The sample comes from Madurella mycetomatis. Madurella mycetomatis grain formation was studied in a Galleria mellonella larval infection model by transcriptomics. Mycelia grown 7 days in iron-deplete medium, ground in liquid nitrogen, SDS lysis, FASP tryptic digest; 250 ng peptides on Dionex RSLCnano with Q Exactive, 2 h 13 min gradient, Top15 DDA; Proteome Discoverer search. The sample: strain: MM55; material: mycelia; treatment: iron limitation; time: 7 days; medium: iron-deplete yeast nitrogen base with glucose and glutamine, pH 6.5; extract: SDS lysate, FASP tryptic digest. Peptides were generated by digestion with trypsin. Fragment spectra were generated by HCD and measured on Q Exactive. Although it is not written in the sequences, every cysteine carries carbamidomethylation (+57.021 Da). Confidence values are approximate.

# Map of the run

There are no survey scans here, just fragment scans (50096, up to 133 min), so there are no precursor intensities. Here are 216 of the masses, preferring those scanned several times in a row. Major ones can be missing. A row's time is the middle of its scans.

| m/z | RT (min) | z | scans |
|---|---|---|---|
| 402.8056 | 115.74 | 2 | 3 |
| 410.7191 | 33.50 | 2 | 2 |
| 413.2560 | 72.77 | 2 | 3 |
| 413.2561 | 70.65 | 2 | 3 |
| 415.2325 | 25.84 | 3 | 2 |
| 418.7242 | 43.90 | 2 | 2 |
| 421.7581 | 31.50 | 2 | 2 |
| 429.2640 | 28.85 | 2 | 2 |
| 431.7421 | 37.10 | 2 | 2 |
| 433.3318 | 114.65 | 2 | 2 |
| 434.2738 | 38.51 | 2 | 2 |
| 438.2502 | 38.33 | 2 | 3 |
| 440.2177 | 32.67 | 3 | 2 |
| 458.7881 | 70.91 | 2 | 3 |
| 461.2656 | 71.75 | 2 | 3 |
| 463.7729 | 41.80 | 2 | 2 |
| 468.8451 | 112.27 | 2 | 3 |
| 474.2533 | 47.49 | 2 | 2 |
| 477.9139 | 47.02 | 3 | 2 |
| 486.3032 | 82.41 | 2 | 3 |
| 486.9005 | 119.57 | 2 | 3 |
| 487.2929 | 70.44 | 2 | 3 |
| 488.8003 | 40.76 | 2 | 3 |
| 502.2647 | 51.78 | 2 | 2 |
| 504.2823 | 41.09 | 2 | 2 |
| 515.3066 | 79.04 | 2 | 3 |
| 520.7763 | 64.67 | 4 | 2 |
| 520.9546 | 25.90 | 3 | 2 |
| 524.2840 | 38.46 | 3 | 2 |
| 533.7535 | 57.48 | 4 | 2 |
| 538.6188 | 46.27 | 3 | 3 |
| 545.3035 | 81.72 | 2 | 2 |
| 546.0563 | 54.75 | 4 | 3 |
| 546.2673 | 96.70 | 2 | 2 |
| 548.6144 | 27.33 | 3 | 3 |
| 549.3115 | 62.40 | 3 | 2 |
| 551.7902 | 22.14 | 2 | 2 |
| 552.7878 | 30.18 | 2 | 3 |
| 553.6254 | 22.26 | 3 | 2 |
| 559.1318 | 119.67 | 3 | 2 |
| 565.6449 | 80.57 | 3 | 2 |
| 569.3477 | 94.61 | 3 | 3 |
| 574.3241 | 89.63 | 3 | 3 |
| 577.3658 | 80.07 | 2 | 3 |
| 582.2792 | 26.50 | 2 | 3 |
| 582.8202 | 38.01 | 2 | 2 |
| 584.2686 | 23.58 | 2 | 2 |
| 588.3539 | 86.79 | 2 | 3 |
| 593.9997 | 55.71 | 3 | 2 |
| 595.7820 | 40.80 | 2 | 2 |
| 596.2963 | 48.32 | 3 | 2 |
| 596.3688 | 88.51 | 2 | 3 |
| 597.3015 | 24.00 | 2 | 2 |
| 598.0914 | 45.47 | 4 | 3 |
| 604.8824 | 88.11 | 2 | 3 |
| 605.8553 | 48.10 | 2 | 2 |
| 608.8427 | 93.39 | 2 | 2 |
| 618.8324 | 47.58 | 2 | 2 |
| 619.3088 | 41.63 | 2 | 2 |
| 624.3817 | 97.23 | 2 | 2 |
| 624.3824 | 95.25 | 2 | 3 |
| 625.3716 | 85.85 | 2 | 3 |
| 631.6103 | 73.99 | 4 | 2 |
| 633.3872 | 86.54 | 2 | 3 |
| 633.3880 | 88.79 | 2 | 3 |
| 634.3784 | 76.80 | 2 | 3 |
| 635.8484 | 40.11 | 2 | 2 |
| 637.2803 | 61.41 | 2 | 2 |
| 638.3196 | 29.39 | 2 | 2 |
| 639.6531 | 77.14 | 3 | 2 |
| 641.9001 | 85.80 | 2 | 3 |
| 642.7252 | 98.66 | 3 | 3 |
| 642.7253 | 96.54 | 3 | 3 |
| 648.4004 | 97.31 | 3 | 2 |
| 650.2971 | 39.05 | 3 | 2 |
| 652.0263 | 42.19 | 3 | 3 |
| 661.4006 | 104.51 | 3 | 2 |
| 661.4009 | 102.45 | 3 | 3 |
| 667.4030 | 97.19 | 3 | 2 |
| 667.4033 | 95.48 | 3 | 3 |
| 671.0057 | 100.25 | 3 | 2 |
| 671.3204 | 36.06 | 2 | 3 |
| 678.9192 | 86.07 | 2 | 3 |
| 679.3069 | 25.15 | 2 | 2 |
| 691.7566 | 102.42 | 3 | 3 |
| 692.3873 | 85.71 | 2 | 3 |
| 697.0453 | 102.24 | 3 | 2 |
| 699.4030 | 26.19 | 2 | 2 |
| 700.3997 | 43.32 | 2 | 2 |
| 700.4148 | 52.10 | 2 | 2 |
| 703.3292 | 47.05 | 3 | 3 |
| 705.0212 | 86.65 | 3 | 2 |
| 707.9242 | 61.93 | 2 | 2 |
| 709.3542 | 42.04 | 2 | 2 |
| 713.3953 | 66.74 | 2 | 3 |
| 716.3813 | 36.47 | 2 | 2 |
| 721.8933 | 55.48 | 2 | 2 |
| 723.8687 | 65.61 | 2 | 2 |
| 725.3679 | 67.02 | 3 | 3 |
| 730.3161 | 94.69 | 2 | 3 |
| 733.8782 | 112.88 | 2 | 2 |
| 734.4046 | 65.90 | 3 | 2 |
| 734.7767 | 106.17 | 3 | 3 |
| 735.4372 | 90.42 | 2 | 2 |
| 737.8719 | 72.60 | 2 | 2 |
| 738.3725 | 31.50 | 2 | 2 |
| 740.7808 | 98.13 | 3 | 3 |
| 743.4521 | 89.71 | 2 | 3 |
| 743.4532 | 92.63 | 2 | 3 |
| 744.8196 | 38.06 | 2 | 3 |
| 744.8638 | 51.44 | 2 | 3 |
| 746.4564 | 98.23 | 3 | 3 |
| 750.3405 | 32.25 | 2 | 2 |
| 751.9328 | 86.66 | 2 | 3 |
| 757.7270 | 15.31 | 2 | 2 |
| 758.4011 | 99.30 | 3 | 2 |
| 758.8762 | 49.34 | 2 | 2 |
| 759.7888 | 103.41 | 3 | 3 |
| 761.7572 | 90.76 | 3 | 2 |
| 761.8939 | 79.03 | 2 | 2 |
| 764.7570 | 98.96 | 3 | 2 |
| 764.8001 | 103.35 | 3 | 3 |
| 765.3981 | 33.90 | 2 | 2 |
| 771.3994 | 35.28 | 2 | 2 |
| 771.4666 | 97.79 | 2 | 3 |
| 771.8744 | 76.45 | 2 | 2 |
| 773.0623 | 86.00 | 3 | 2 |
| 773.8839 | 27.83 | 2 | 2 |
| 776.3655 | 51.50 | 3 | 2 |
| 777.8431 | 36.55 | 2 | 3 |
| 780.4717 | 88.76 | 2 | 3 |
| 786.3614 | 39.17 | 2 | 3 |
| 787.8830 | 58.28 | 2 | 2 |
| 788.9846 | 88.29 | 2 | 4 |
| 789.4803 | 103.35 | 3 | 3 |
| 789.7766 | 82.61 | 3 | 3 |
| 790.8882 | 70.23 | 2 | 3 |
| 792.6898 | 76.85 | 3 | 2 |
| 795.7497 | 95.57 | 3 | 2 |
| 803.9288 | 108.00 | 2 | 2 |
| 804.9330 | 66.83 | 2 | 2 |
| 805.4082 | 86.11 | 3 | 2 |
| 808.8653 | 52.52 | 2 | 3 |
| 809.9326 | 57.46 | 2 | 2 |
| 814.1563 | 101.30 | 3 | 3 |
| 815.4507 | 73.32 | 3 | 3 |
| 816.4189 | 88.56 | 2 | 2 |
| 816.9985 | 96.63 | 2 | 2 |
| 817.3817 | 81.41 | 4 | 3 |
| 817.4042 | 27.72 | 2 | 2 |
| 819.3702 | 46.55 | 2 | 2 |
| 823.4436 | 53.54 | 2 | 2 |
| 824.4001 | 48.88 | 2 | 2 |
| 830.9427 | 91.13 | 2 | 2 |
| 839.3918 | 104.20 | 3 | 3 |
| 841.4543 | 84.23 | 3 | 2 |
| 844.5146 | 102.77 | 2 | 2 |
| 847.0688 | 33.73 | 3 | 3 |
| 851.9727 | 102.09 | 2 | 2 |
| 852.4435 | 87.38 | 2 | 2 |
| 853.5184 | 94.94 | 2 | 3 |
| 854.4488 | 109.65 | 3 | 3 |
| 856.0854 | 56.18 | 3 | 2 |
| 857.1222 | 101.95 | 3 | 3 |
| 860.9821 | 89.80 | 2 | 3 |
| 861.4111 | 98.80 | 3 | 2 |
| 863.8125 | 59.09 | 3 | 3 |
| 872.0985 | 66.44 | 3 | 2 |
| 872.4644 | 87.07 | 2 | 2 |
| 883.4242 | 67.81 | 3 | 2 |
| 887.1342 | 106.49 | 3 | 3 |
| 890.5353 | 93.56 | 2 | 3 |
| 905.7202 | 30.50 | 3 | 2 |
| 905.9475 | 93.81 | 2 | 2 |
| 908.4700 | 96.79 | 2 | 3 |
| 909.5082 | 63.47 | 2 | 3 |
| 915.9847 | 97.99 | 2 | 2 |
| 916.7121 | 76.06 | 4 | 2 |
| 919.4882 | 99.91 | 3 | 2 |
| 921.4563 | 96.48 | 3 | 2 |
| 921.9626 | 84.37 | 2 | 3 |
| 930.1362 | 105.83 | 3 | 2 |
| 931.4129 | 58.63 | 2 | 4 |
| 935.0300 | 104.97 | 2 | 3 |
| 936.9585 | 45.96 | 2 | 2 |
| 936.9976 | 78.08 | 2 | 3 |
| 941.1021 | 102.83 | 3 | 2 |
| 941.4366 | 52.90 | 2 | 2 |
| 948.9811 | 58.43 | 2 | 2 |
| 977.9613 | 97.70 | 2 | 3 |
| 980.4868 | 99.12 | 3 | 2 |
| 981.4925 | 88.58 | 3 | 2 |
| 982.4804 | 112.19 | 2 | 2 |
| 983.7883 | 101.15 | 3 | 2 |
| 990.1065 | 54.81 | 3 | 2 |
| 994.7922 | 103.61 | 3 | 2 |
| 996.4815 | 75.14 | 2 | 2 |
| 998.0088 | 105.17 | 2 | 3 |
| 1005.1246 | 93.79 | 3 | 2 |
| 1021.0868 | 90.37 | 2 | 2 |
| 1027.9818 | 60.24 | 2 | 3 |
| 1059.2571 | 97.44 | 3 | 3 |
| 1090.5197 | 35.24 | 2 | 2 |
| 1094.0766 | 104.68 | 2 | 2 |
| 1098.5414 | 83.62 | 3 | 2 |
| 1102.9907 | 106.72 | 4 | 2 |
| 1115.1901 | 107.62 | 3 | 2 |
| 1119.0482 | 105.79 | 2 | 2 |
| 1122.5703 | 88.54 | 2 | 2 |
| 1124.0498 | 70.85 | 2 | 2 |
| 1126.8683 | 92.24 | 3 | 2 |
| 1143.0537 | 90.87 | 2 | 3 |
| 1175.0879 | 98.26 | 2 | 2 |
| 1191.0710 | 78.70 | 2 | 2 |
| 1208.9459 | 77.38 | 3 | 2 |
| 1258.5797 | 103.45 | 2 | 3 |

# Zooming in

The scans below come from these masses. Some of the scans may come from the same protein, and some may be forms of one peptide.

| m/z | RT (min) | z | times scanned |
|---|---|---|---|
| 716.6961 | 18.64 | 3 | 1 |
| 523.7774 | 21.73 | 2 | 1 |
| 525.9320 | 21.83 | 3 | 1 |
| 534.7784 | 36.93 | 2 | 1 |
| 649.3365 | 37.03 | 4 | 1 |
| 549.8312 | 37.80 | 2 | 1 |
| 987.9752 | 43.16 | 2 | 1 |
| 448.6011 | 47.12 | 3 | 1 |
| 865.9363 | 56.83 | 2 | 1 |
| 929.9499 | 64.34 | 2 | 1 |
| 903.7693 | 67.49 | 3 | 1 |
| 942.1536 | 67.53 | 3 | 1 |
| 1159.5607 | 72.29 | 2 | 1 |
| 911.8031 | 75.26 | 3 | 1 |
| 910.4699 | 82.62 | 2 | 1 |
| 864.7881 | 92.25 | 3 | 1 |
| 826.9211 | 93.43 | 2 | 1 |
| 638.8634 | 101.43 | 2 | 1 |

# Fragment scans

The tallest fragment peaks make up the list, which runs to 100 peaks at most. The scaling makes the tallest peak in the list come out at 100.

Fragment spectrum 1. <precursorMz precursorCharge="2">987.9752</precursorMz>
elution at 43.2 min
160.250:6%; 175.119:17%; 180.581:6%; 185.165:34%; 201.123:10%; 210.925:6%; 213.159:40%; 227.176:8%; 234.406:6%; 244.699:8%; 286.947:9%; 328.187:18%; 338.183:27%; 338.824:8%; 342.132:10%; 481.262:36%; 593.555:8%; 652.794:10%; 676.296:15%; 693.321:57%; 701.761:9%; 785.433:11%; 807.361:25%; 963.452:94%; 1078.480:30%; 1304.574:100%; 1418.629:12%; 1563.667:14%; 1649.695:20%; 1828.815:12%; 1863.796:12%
Matches:
- VLISGSNPEDGVNPEEYR [0.99]
Fragment annotation: y1 (175.12), a2 (185.17), internal-IS (201.12), b2 (213.16), internal-LI (227.18), y2 (338.18), internal-PED (342.13), y11²⁺ (652.79), y5-NH3 (676.30), y5 (693.32), y6 (807.36), y8 (963.45), y9 (1078.48), y11 (1304.57), y12 (1418.63), y15 (1649.70)

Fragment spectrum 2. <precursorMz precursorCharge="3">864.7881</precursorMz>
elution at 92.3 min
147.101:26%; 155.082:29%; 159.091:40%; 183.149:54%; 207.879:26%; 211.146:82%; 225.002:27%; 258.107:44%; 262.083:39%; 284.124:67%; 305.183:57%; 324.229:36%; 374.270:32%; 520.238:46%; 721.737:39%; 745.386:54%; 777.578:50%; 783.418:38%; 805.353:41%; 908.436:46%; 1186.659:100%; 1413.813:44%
Matches:
- AGEYQFLVDGVNIPLITQETVTGK [0.60]
- anything else [0.40]
Fragment annotation: b3 (258.11), y3 (305.18), internal-IPL (324.23), y7-NH3 (745.39), b8 (908.44), y11 (1186.66), y13 (1413.81)

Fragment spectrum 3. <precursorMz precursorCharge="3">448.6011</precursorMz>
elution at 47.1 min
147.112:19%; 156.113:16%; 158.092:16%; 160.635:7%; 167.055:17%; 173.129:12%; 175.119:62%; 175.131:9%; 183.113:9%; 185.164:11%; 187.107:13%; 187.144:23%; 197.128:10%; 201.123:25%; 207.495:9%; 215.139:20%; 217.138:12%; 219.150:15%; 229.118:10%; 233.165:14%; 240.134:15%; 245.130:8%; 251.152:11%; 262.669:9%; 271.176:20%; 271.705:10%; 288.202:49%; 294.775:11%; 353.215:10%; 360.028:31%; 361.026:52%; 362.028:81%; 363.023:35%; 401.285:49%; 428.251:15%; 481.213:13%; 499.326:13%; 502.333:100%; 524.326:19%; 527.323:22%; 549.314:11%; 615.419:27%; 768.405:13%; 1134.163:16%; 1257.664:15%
Matches:
- KEIGVSDLTLLR [0.99]
Fragment annotation: y1-NH3 (158.09), y1 (175.12), b2-H2O (240.13), y2-NH3 (271.18), y2 (288.20), b3-H2O (353.22), y3 (401.29), b4 (428.25), a5 (499.33), y4 (502.33), b5 (527.32), y5 (615.42)

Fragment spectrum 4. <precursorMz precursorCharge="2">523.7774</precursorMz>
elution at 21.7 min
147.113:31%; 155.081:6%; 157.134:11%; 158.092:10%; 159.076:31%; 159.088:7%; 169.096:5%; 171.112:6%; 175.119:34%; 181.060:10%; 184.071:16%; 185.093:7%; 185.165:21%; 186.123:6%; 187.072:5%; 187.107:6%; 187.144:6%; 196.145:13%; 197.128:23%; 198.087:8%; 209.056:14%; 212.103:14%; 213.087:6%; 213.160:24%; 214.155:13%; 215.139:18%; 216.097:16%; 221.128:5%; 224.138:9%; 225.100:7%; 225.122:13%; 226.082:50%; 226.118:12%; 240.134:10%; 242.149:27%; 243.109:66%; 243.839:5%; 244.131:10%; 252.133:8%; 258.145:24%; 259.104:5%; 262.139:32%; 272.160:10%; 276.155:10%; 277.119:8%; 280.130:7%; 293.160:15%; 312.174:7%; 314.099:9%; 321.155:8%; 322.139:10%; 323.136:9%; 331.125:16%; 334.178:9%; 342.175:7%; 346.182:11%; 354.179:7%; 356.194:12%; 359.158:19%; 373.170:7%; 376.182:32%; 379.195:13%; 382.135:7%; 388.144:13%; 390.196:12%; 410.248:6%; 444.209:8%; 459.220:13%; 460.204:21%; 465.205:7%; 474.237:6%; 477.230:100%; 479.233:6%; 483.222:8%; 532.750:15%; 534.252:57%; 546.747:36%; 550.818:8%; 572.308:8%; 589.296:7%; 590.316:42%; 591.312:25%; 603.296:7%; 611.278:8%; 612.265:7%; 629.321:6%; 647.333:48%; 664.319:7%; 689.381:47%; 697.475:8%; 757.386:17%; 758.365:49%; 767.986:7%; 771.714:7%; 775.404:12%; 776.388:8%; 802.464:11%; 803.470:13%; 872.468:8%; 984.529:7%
Matches:
- SAIQLGSNEK [0.99]
Fragment annotation: y1 (147.11), b2 (159.08), y2-H2O (258.15), internal-GSN (259.10), b3 (272.16), y2 (276.16), internal-SNE (331.13), y3-NH3 (373.17), y7-H2O²⁺ (379.20), internal-GSNE (388.14), y3 (390.20), y4-H2O (459.22), y4-NH3 (460.20), y4 (477.23), y5 (534.25), y6-H2O (629.32), y6 (647.33), y7-H2O (757.39), y7-NH3 (758.37)

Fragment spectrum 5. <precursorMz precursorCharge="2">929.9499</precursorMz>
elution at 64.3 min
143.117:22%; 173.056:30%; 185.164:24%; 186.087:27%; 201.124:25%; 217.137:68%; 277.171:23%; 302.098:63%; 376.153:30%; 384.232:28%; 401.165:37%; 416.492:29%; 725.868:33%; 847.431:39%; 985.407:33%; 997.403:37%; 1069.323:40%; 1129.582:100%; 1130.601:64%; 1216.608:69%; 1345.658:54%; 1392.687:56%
Matches:
- N[+0.9840]GEVIESPANVAQAMATR [0.85]
- anything else [0.15]
Fragment annotation: b2 (173.06), internal-AN (186.09), b3 (302.10), b4 (401.17), y8 (847.43), y11 (1129.58), y12 (1216.61), y13 (1345.66)

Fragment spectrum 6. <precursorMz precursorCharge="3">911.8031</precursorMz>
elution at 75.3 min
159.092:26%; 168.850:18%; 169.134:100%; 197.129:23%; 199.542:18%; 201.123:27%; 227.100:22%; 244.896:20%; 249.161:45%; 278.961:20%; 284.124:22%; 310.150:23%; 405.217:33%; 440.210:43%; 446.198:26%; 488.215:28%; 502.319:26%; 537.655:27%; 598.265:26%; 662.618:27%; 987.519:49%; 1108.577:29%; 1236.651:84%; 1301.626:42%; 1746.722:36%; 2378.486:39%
Matches:
- YLQIHFNAQGEPVGADITNYLLEK [0.90]
Fragment annotation: a2 (249.16), internal-GEP (284.12), b3 (405.22), y4 (502.32), b8 (987.52), y9 (1108.58), y11 (1236.65), b11 (1301.63)

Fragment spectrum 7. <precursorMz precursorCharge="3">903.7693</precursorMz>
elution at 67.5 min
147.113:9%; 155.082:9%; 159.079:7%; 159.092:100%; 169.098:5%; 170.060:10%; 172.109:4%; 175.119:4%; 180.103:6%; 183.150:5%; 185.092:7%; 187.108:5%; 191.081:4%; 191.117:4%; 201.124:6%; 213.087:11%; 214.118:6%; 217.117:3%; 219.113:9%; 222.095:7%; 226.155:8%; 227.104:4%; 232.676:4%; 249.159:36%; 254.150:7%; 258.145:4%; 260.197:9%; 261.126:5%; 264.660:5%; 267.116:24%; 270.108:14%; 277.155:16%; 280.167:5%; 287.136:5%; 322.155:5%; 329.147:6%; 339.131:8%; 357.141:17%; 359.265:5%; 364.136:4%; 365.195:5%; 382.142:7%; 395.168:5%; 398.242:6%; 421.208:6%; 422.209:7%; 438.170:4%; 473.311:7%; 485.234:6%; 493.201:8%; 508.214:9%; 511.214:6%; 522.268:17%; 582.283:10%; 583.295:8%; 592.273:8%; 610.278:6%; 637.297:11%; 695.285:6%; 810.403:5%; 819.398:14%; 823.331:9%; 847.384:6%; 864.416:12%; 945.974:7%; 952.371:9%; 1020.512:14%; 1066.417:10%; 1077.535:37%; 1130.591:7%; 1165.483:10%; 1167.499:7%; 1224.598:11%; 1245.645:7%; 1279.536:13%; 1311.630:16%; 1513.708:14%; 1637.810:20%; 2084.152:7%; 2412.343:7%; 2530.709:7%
Matches:
- IYWPDGSPGVPGTHDWEENVNVLK [0.90]
Fragment annotation: y1 (147.11), imm W (159.09), a2 (249.16), internal-PGV (254.15), y2 (260.20), internal-PDG (270.11), b2 (277.16), internal-PDGS (357.14), y3 (359.27), y4 (473.31), internal-PGTHD (508.21), internal-PDGSPG (511.21), y14-H2O²⁺ (810.40), y14²⁺ (819.40), y17²⁺ (945.97), y9 (1130.59), b21-NH3²⁺ (1167.50), y14 (1637.81)
Likely interfering peptide: MYSDSFGGVNIDEFAR/2 at m/z 904.40, with y1 (175.12), b3 (382.14), y4 (522.27), y5 (637.30), y9 (1020.51), y10 (1077.54), y11 (1224.60), y12 (1311.63)

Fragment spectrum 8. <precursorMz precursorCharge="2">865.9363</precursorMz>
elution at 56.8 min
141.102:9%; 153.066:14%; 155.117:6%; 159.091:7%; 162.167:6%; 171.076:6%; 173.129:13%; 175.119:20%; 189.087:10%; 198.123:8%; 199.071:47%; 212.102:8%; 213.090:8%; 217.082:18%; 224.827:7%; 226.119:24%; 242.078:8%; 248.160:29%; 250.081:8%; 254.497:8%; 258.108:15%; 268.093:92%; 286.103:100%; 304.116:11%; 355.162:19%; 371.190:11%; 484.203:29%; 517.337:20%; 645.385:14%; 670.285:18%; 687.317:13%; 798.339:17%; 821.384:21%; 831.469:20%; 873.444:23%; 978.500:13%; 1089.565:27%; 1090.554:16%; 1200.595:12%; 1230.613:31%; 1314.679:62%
Matches:
- DTSIPQEEWQLGVTK [0.99]
Fragment annotation: imm W (159.09), a2 (189.09), internal-PQ-CO (198.12), b2-H2O (199.07), b2 (217.08), internal-PQ (226.12), y2 (248.16), internal-QE (258.11), b3-H2O (286.10), b3 (304.12), internal-PQE (355.16), internal-PQEE (484.20), y5 (517.34), y6 (645.39), internal-PQEEW (670.29), internal-PQEEWQ (798.34), y7 (831.47), y9 (1089.57), y10-NH3 (1200.60), y11 (1314.68)

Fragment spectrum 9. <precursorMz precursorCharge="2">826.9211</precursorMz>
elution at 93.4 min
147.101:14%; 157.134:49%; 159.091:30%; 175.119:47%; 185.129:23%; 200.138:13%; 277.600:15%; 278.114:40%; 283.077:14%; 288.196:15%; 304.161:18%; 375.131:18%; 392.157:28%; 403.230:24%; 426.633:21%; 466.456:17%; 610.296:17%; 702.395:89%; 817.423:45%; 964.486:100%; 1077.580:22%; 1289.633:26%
Matches:
- AIYNNLFDWIVER [0.99]
Fragment annotation: a2 (157.13), imm W (159.09), y1 (175.12), b2 (185.13), internal-YN (278.11), y2 (304.16), internal-YNN (392.16), y3 (403.23), y5 (702.40), y6 (817.42), y7 (964.49), y8 (1077.58)

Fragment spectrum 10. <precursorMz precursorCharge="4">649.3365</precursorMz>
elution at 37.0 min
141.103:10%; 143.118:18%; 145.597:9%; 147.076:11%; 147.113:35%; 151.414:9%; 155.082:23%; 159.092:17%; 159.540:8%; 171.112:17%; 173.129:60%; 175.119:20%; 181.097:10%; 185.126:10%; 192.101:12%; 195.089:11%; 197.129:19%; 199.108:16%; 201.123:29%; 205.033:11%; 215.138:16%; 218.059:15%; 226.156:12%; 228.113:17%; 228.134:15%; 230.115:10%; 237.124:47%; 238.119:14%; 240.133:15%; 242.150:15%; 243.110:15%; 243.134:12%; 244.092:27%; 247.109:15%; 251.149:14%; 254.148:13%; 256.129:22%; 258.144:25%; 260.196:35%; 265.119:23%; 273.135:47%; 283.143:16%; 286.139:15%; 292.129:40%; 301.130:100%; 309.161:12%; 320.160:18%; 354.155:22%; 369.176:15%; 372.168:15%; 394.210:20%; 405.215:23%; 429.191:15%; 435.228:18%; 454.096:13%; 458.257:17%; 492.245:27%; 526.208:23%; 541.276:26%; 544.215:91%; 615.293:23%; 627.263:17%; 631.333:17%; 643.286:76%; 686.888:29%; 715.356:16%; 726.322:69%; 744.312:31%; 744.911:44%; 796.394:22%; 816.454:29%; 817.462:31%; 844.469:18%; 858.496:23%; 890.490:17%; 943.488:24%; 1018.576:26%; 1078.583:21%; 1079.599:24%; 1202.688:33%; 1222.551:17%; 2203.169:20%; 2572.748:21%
Matches:
- HYAGDVTYTVDGITDKNKDQLLK [0.90]
Fragment annotation: y1 (147.11), internal-AGD (244.09), y2 (260.20), a2 (273.14), internal-DGI (286.14), internal-YAG (292.13), b2 (301.13), b3-H2O (354.16), b3 (372.17), b4 (429.19), y12³⁺ (458.26), b5-H2O (526.21), b5 (544.22), a6 (615.29), b6 (643.29), y12²⁺ (686.89), b7-H2O (726.32), y15²⁺ (844.47), y7 (858.50), y10 (1202.69), b11 (1222.55)

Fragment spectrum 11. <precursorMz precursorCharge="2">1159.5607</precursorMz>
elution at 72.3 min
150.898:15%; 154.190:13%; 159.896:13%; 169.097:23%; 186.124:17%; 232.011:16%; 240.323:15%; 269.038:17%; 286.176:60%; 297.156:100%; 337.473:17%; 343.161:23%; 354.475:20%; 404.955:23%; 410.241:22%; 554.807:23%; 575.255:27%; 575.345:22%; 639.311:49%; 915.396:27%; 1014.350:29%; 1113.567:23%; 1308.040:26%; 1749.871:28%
Matches:
- IGGDPAQIGNWPQHPDFTTPGI [0.60]
- anything else [0.40]
Fragment annotation: y3 (286.18), internal-PAQ (297.16), b4 (343.16), internal-PAQI (410.24), internal-PQHPD (575.26), b7 (639.31)

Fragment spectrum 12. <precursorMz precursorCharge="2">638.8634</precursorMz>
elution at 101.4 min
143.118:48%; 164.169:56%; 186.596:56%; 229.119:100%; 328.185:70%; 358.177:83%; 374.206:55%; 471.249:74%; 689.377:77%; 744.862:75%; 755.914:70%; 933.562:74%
Matches:
- VEVFLPPYLLS [0.80]
- anything else [0.20]
Fragment annotation: b2 (229.12), b3 (328.19), internal-PPY (358.18), internal-PYL (374.21), y6 (689.38)

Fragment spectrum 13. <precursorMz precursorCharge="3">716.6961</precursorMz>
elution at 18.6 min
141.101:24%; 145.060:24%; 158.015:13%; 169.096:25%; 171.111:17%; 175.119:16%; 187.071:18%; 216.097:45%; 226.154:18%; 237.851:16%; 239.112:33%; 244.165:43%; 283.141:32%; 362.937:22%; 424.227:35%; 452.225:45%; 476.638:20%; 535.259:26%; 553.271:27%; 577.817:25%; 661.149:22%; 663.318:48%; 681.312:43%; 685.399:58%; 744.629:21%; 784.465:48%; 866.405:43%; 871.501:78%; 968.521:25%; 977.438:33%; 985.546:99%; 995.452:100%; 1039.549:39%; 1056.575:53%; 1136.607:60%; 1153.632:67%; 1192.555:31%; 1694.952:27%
Matches:
- SGAVHTQQGEPANSVSRPTPK [0.99]
Fragment annotation: internal-PA-CO (141.10), b2 (145.06), internal-PA (169.10), internal-AV (171.11), internal-GE (187.07), b3 (216.10), y2-H2O (226.15), internal-HT (239.11), y2 (244.17), internal-PAN (283.14), a5 (424.23), b5 (452.23), b6-H2O (535.26), b6 (553.27), b7-H2O (663.32), y6 (685.40), y7 (784.47), b9 (866.41), y8 (871.50), y9-NH3 (968.52), b10-H2O (977.44), y9 (985.55), b10 (995.45), y10-NH3 (1039.55), y10 (1056.58), y11-NH3 (1136.61), y11 (1153.63)

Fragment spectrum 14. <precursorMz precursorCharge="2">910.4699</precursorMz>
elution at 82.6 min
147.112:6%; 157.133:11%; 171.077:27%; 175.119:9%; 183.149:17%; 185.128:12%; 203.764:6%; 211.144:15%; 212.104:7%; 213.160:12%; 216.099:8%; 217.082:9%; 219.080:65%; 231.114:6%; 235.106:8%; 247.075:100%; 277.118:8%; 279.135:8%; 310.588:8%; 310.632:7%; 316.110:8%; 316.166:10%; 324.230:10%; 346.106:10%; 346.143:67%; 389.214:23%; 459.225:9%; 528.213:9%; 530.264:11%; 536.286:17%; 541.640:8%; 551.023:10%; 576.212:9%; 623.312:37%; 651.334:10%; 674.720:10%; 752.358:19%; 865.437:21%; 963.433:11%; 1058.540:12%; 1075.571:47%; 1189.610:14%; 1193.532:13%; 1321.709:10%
Matches:
- DMVLATNPLLESFGNAK [0.99]
Fragment annotation: y1 (147.11), internal-LA-CO (157.13), internal-PL-CO (183.15), internal-LA (185.13), internal-PL (211.14), internal-NP (212.10), internal-VL (213.16), internal-TN (216.10), internal-ES (217.08), a2 (219.08), internal-MV (231.11), internal-SF (235.11), b2 (247.08), internal-PLL (324.23), b3 (346.14), y4 (389.21), b4 (459.23), b5 (530.26), y5 (536.29), y6 (623.31), y7 (752.36), y8 (865.44), y10-NH3 (1058.54), y10 (1075.57), y11 (1189.61)

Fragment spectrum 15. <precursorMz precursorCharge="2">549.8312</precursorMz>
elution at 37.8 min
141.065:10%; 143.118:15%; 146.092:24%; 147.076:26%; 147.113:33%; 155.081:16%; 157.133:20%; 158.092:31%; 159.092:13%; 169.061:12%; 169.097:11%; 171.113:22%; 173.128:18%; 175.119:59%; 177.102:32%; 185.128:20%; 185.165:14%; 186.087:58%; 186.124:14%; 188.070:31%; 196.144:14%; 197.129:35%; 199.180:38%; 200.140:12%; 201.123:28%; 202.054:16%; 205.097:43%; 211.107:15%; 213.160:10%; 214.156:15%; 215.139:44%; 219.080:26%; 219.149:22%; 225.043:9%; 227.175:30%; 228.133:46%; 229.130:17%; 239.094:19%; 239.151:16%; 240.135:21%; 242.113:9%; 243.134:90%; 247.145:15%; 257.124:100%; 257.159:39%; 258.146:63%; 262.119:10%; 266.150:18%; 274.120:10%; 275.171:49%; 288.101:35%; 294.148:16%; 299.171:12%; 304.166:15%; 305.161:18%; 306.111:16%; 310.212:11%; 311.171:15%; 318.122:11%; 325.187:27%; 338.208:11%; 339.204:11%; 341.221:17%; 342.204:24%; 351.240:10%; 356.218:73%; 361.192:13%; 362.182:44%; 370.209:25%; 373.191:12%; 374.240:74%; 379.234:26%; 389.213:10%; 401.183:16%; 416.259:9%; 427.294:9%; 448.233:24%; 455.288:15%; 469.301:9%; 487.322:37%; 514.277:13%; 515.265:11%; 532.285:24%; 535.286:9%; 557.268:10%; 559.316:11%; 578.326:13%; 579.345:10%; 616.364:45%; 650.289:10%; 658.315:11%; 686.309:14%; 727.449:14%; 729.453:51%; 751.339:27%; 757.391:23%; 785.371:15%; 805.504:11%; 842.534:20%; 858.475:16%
Matches:
- AGQLIEIVQK [0.99]
Fragment annotation: y1 (147.11), a3 (229.13), b3 (257.12), y2-H2O (257.16), y2-NH3 (258.15), y2 (275.17), internal-GQL (299.17), internal-LIE-H2O (338.21), internal-IVQ (341.22), internal-EIV (342.20), internal-LIE (356.22), b4 (370.21), y3 (374.24), internal-IEIV (455.29), internal-LIEI (469.30), y4 (487.32), y5 (616.36), y6 (729.45), y7 (842.53)

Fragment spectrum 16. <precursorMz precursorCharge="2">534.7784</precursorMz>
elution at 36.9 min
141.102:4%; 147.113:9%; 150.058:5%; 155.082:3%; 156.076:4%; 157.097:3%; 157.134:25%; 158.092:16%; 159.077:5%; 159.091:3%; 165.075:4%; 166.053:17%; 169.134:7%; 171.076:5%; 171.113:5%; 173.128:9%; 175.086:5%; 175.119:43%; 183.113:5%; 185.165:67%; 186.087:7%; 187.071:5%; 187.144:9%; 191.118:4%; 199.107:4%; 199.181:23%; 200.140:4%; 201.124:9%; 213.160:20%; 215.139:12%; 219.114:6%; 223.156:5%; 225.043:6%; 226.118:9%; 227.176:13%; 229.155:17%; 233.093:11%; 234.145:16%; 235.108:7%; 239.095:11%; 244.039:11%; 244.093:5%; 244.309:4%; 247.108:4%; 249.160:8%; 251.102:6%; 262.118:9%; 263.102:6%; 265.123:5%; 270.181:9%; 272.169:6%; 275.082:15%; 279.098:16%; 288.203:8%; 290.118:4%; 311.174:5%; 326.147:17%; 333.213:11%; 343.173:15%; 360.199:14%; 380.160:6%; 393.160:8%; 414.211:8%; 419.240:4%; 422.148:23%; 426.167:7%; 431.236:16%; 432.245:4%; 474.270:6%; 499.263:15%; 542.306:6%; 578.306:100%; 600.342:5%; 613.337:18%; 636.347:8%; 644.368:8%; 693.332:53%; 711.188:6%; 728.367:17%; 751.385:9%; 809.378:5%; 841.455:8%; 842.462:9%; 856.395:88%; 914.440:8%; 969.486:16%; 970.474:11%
Matches:
- VLYDFAGQR [0.99]
Fragment annotation: y1-NH3 (158.09), y1 (175.12), a2 (185.17), internal-GQ (186.09), internal-FA-CO (191.12), b2 (213.16), internal-FA (219.11), internal-DF-CO (235.11), internal-YD-CO (251.10), internal-DF (263.10), internal-YD (279.10), y3-NH3 (343.17), y3 (360.20), y4-NH3 (414.21), internal-YDF (426.17), y4 (431.24), y5 (578.31), y6 (693.33), y7 (856.40), y8 (969.49)

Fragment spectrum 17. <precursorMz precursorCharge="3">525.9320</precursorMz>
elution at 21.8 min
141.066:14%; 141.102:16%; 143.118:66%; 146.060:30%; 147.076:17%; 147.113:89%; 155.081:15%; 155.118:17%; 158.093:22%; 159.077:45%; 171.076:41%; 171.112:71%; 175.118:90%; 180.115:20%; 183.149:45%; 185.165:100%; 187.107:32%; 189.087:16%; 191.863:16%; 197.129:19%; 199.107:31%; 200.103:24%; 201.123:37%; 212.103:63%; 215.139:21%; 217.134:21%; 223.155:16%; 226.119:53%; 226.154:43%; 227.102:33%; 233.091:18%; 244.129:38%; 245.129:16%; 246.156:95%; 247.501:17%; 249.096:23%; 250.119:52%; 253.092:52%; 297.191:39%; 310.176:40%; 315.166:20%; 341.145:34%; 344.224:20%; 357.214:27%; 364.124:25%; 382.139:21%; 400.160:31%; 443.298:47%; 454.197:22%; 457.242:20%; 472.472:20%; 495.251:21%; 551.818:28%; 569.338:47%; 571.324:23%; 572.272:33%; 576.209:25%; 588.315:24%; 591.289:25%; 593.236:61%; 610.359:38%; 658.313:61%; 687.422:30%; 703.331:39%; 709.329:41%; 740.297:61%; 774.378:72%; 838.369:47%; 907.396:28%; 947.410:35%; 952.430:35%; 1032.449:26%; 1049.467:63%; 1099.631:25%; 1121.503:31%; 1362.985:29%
Matches:
- VLKDAPNEHDFYK [0.98]
Fragment annotation: y2-NH3²⁺ (147.08), y1 (147.11), a2 (185.17), y2 (310.18), y3 (457.24), y4 (572.27), y5 (709.33), y6 (838.37), y8-NH3 (1032.45), y8 (1049.47)

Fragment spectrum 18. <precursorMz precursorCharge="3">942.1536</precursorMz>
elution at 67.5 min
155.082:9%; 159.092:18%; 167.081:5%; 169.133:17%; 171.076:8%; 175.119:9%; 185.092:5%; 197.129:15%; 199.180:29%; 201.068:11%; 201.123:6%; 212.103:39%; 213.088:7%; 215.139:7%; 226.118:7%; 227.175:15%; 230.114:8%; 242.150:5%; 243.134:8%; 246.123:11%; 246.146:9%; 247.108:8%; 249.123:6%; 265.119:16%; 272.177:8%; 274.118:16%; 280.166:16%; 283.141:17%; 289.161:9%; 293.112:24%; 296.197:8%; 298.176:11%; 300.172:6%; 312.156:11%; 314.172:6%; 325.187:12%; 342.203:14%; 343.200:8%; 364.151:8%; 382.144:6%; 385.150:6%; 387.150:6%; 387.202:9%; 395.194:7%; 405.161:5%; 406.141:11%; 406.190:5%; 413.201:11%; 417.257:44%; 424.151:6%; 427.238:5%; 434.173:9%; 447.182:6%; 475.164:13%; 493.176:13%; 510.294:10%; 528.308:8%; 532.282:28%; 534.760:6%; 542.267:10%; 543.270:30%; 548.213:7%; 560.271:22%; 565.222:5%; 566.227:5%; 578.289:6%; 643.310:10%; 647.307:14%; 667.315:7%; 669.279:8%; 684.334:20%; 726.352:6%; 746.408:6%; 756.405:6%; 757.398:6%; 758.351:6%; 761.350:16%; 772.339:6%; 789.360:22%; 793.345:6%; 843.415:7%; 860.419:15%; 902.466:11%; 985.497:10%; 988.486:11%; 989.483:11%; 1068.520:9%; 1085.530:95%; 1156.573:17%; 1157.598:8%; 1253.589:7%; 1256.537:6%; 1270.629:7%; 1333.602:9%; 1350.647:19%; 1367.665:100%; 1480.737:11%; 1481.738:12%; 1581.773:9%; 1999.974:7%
Matches:
- ILDPVTFDTLQTLPNAPGAVNDDKGGR [0.99]
Fragment annotation: internal-PG (155.08), internal-PV-CO (169.13), y1 (175.12), internal-DP-CO (185.09), internal-PV (197.13), a2 (199.18), internal-VT (201.12), internal-PN (212.10), internal-DP (213.09), internal-TL (215.14), internal-APG (226.12), b2 (227.18), internal-QT (230.11), internal-LQ (242.15), internal-TF (249.12), internal-PVT-H2O (280.17), internal-PNA (283.14), y3 (289.16), internal-PVT (298.18), internal-DPV (312.16), internal-LPN (325.19), b3 (342.20), internal-TFD (364.15), internal-DPVT (413.20), y4 (417.26), y5 (532.28), y11-NH3²⁺ (534.76), y11²⁺ (543.27), internal-PVTFD (560.27), y6 (647.31), y14²⁺ (684.33), y7 (761.35), y8 (860.42), y10 (988.49), y10+i (989.48), y11-NH3 (1068.52), y11 (1085.53), y12 (1156.57), y13-NH3 (1253.59), y13 (1270.63), y14-NH3 (1350.65), y14 (1367.67), y15 (1480.74), y15+i (1481.74), y16 (1581.77)

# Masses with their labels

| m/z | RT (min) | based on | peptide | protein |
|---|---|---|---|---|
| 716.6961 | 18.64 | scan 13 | SGAVHTQQGEPANSVSRPTPK | Myosin-1 (A0A175W8Z6) |
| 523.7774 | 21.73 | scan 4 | SAIQLGSNEK | Myosin-1 (A0A175W8Z6) |
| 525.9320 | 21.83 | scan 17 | VLKDAPNEHDFYK | Myosin-1 (A0A175W8Z6) |
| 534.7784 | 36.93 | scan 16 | VLYDFAGQR | Myosin-1 (A0A175W8Z6) |
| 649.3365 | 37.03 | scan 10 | HYAGDVTYTVDGITDKNKDQLLK | Myosin-1 (A0A175W8Z6) |
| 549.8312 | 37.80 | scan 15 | AGQLIEIVQK | Myosin-1 (A0A175W8Z6) |
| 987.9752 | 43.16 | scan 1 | VLISGSNPEDGVNPEEYR | Fungistatic metabolite (A0A175VW48) |
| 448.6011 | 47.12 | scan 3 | KEIGVSDLTLLR | Myosin-1 (A0A175W8Z6) |
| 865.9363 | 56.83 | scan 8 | DTSIPQEEWQLGVTK | Myosin-1 (A0A175W8Z6) |
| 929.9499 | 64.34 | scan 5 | N[+0.9840]GEVIESPANVAQAMATR | Myosin-1 (A0A175W8Z6) |
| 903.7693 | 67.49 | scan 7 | IYWPDGSPGVPGTHDWEENVNVLK | Fungistatic metabolite (A0A175VW48) |
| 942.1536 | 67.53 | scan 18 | ILDPVTFDTLQTLPNAPGAVNDDKGGR | Fungistatic metabolite (A0A175VW48) |
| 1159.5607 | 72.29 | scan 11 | IGGDPAQIGNWPQHPDFTTPGI (uncertain) | Fungistatic metabolite (A0A175VW48), if the peptide is right |
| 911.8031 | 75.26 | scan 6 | YLQIHFNAQGEPVGADITNYLLEK | Myosin-1 (A0A175W8Z6) |
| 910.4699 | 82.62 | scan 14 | DMVLATNPLLESFGNAK | Myosin-1 (A0A175W8Z6) |
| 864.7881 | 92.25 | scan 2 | AGEYQFLVDGVNIPLITQETVTGK (uncertain) | Fungistatic metabolite (A0A175VW48), if the peptide is right |
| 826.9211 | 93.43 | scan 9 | AIYNNLFDWIVER | Myosin-1 (A0A175W8Z6) |
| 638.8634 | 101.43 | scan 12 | VEVFLPPYLLS (uncertain) | Fungistatic metabolite (A0A175VW48), if the peptide is right |

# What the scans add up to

- Scans 1, 7 and 18: 3 peptides of Fungistatic metabolite (MMYC01_207431, A0A175VW48). These scans cover residues 689-712, 793-819 and 953-970 of its 1102 residues. Scans 2, 11 and 12 may belong here too.
- Scans 3, 4, 5, 6, 8, 9, 10, 13, 14, 15, 16 and 17: 12 peptides of Myosin-1 (MMYC01_204155, A0A175W8Z6). These scans cover residues 63-74, 191-207, 220-243, 380-397, 403-415, 549-571, 708-722, 827-836, 962-995, 1102-1110 and 1118-1127 of its 1232 residues.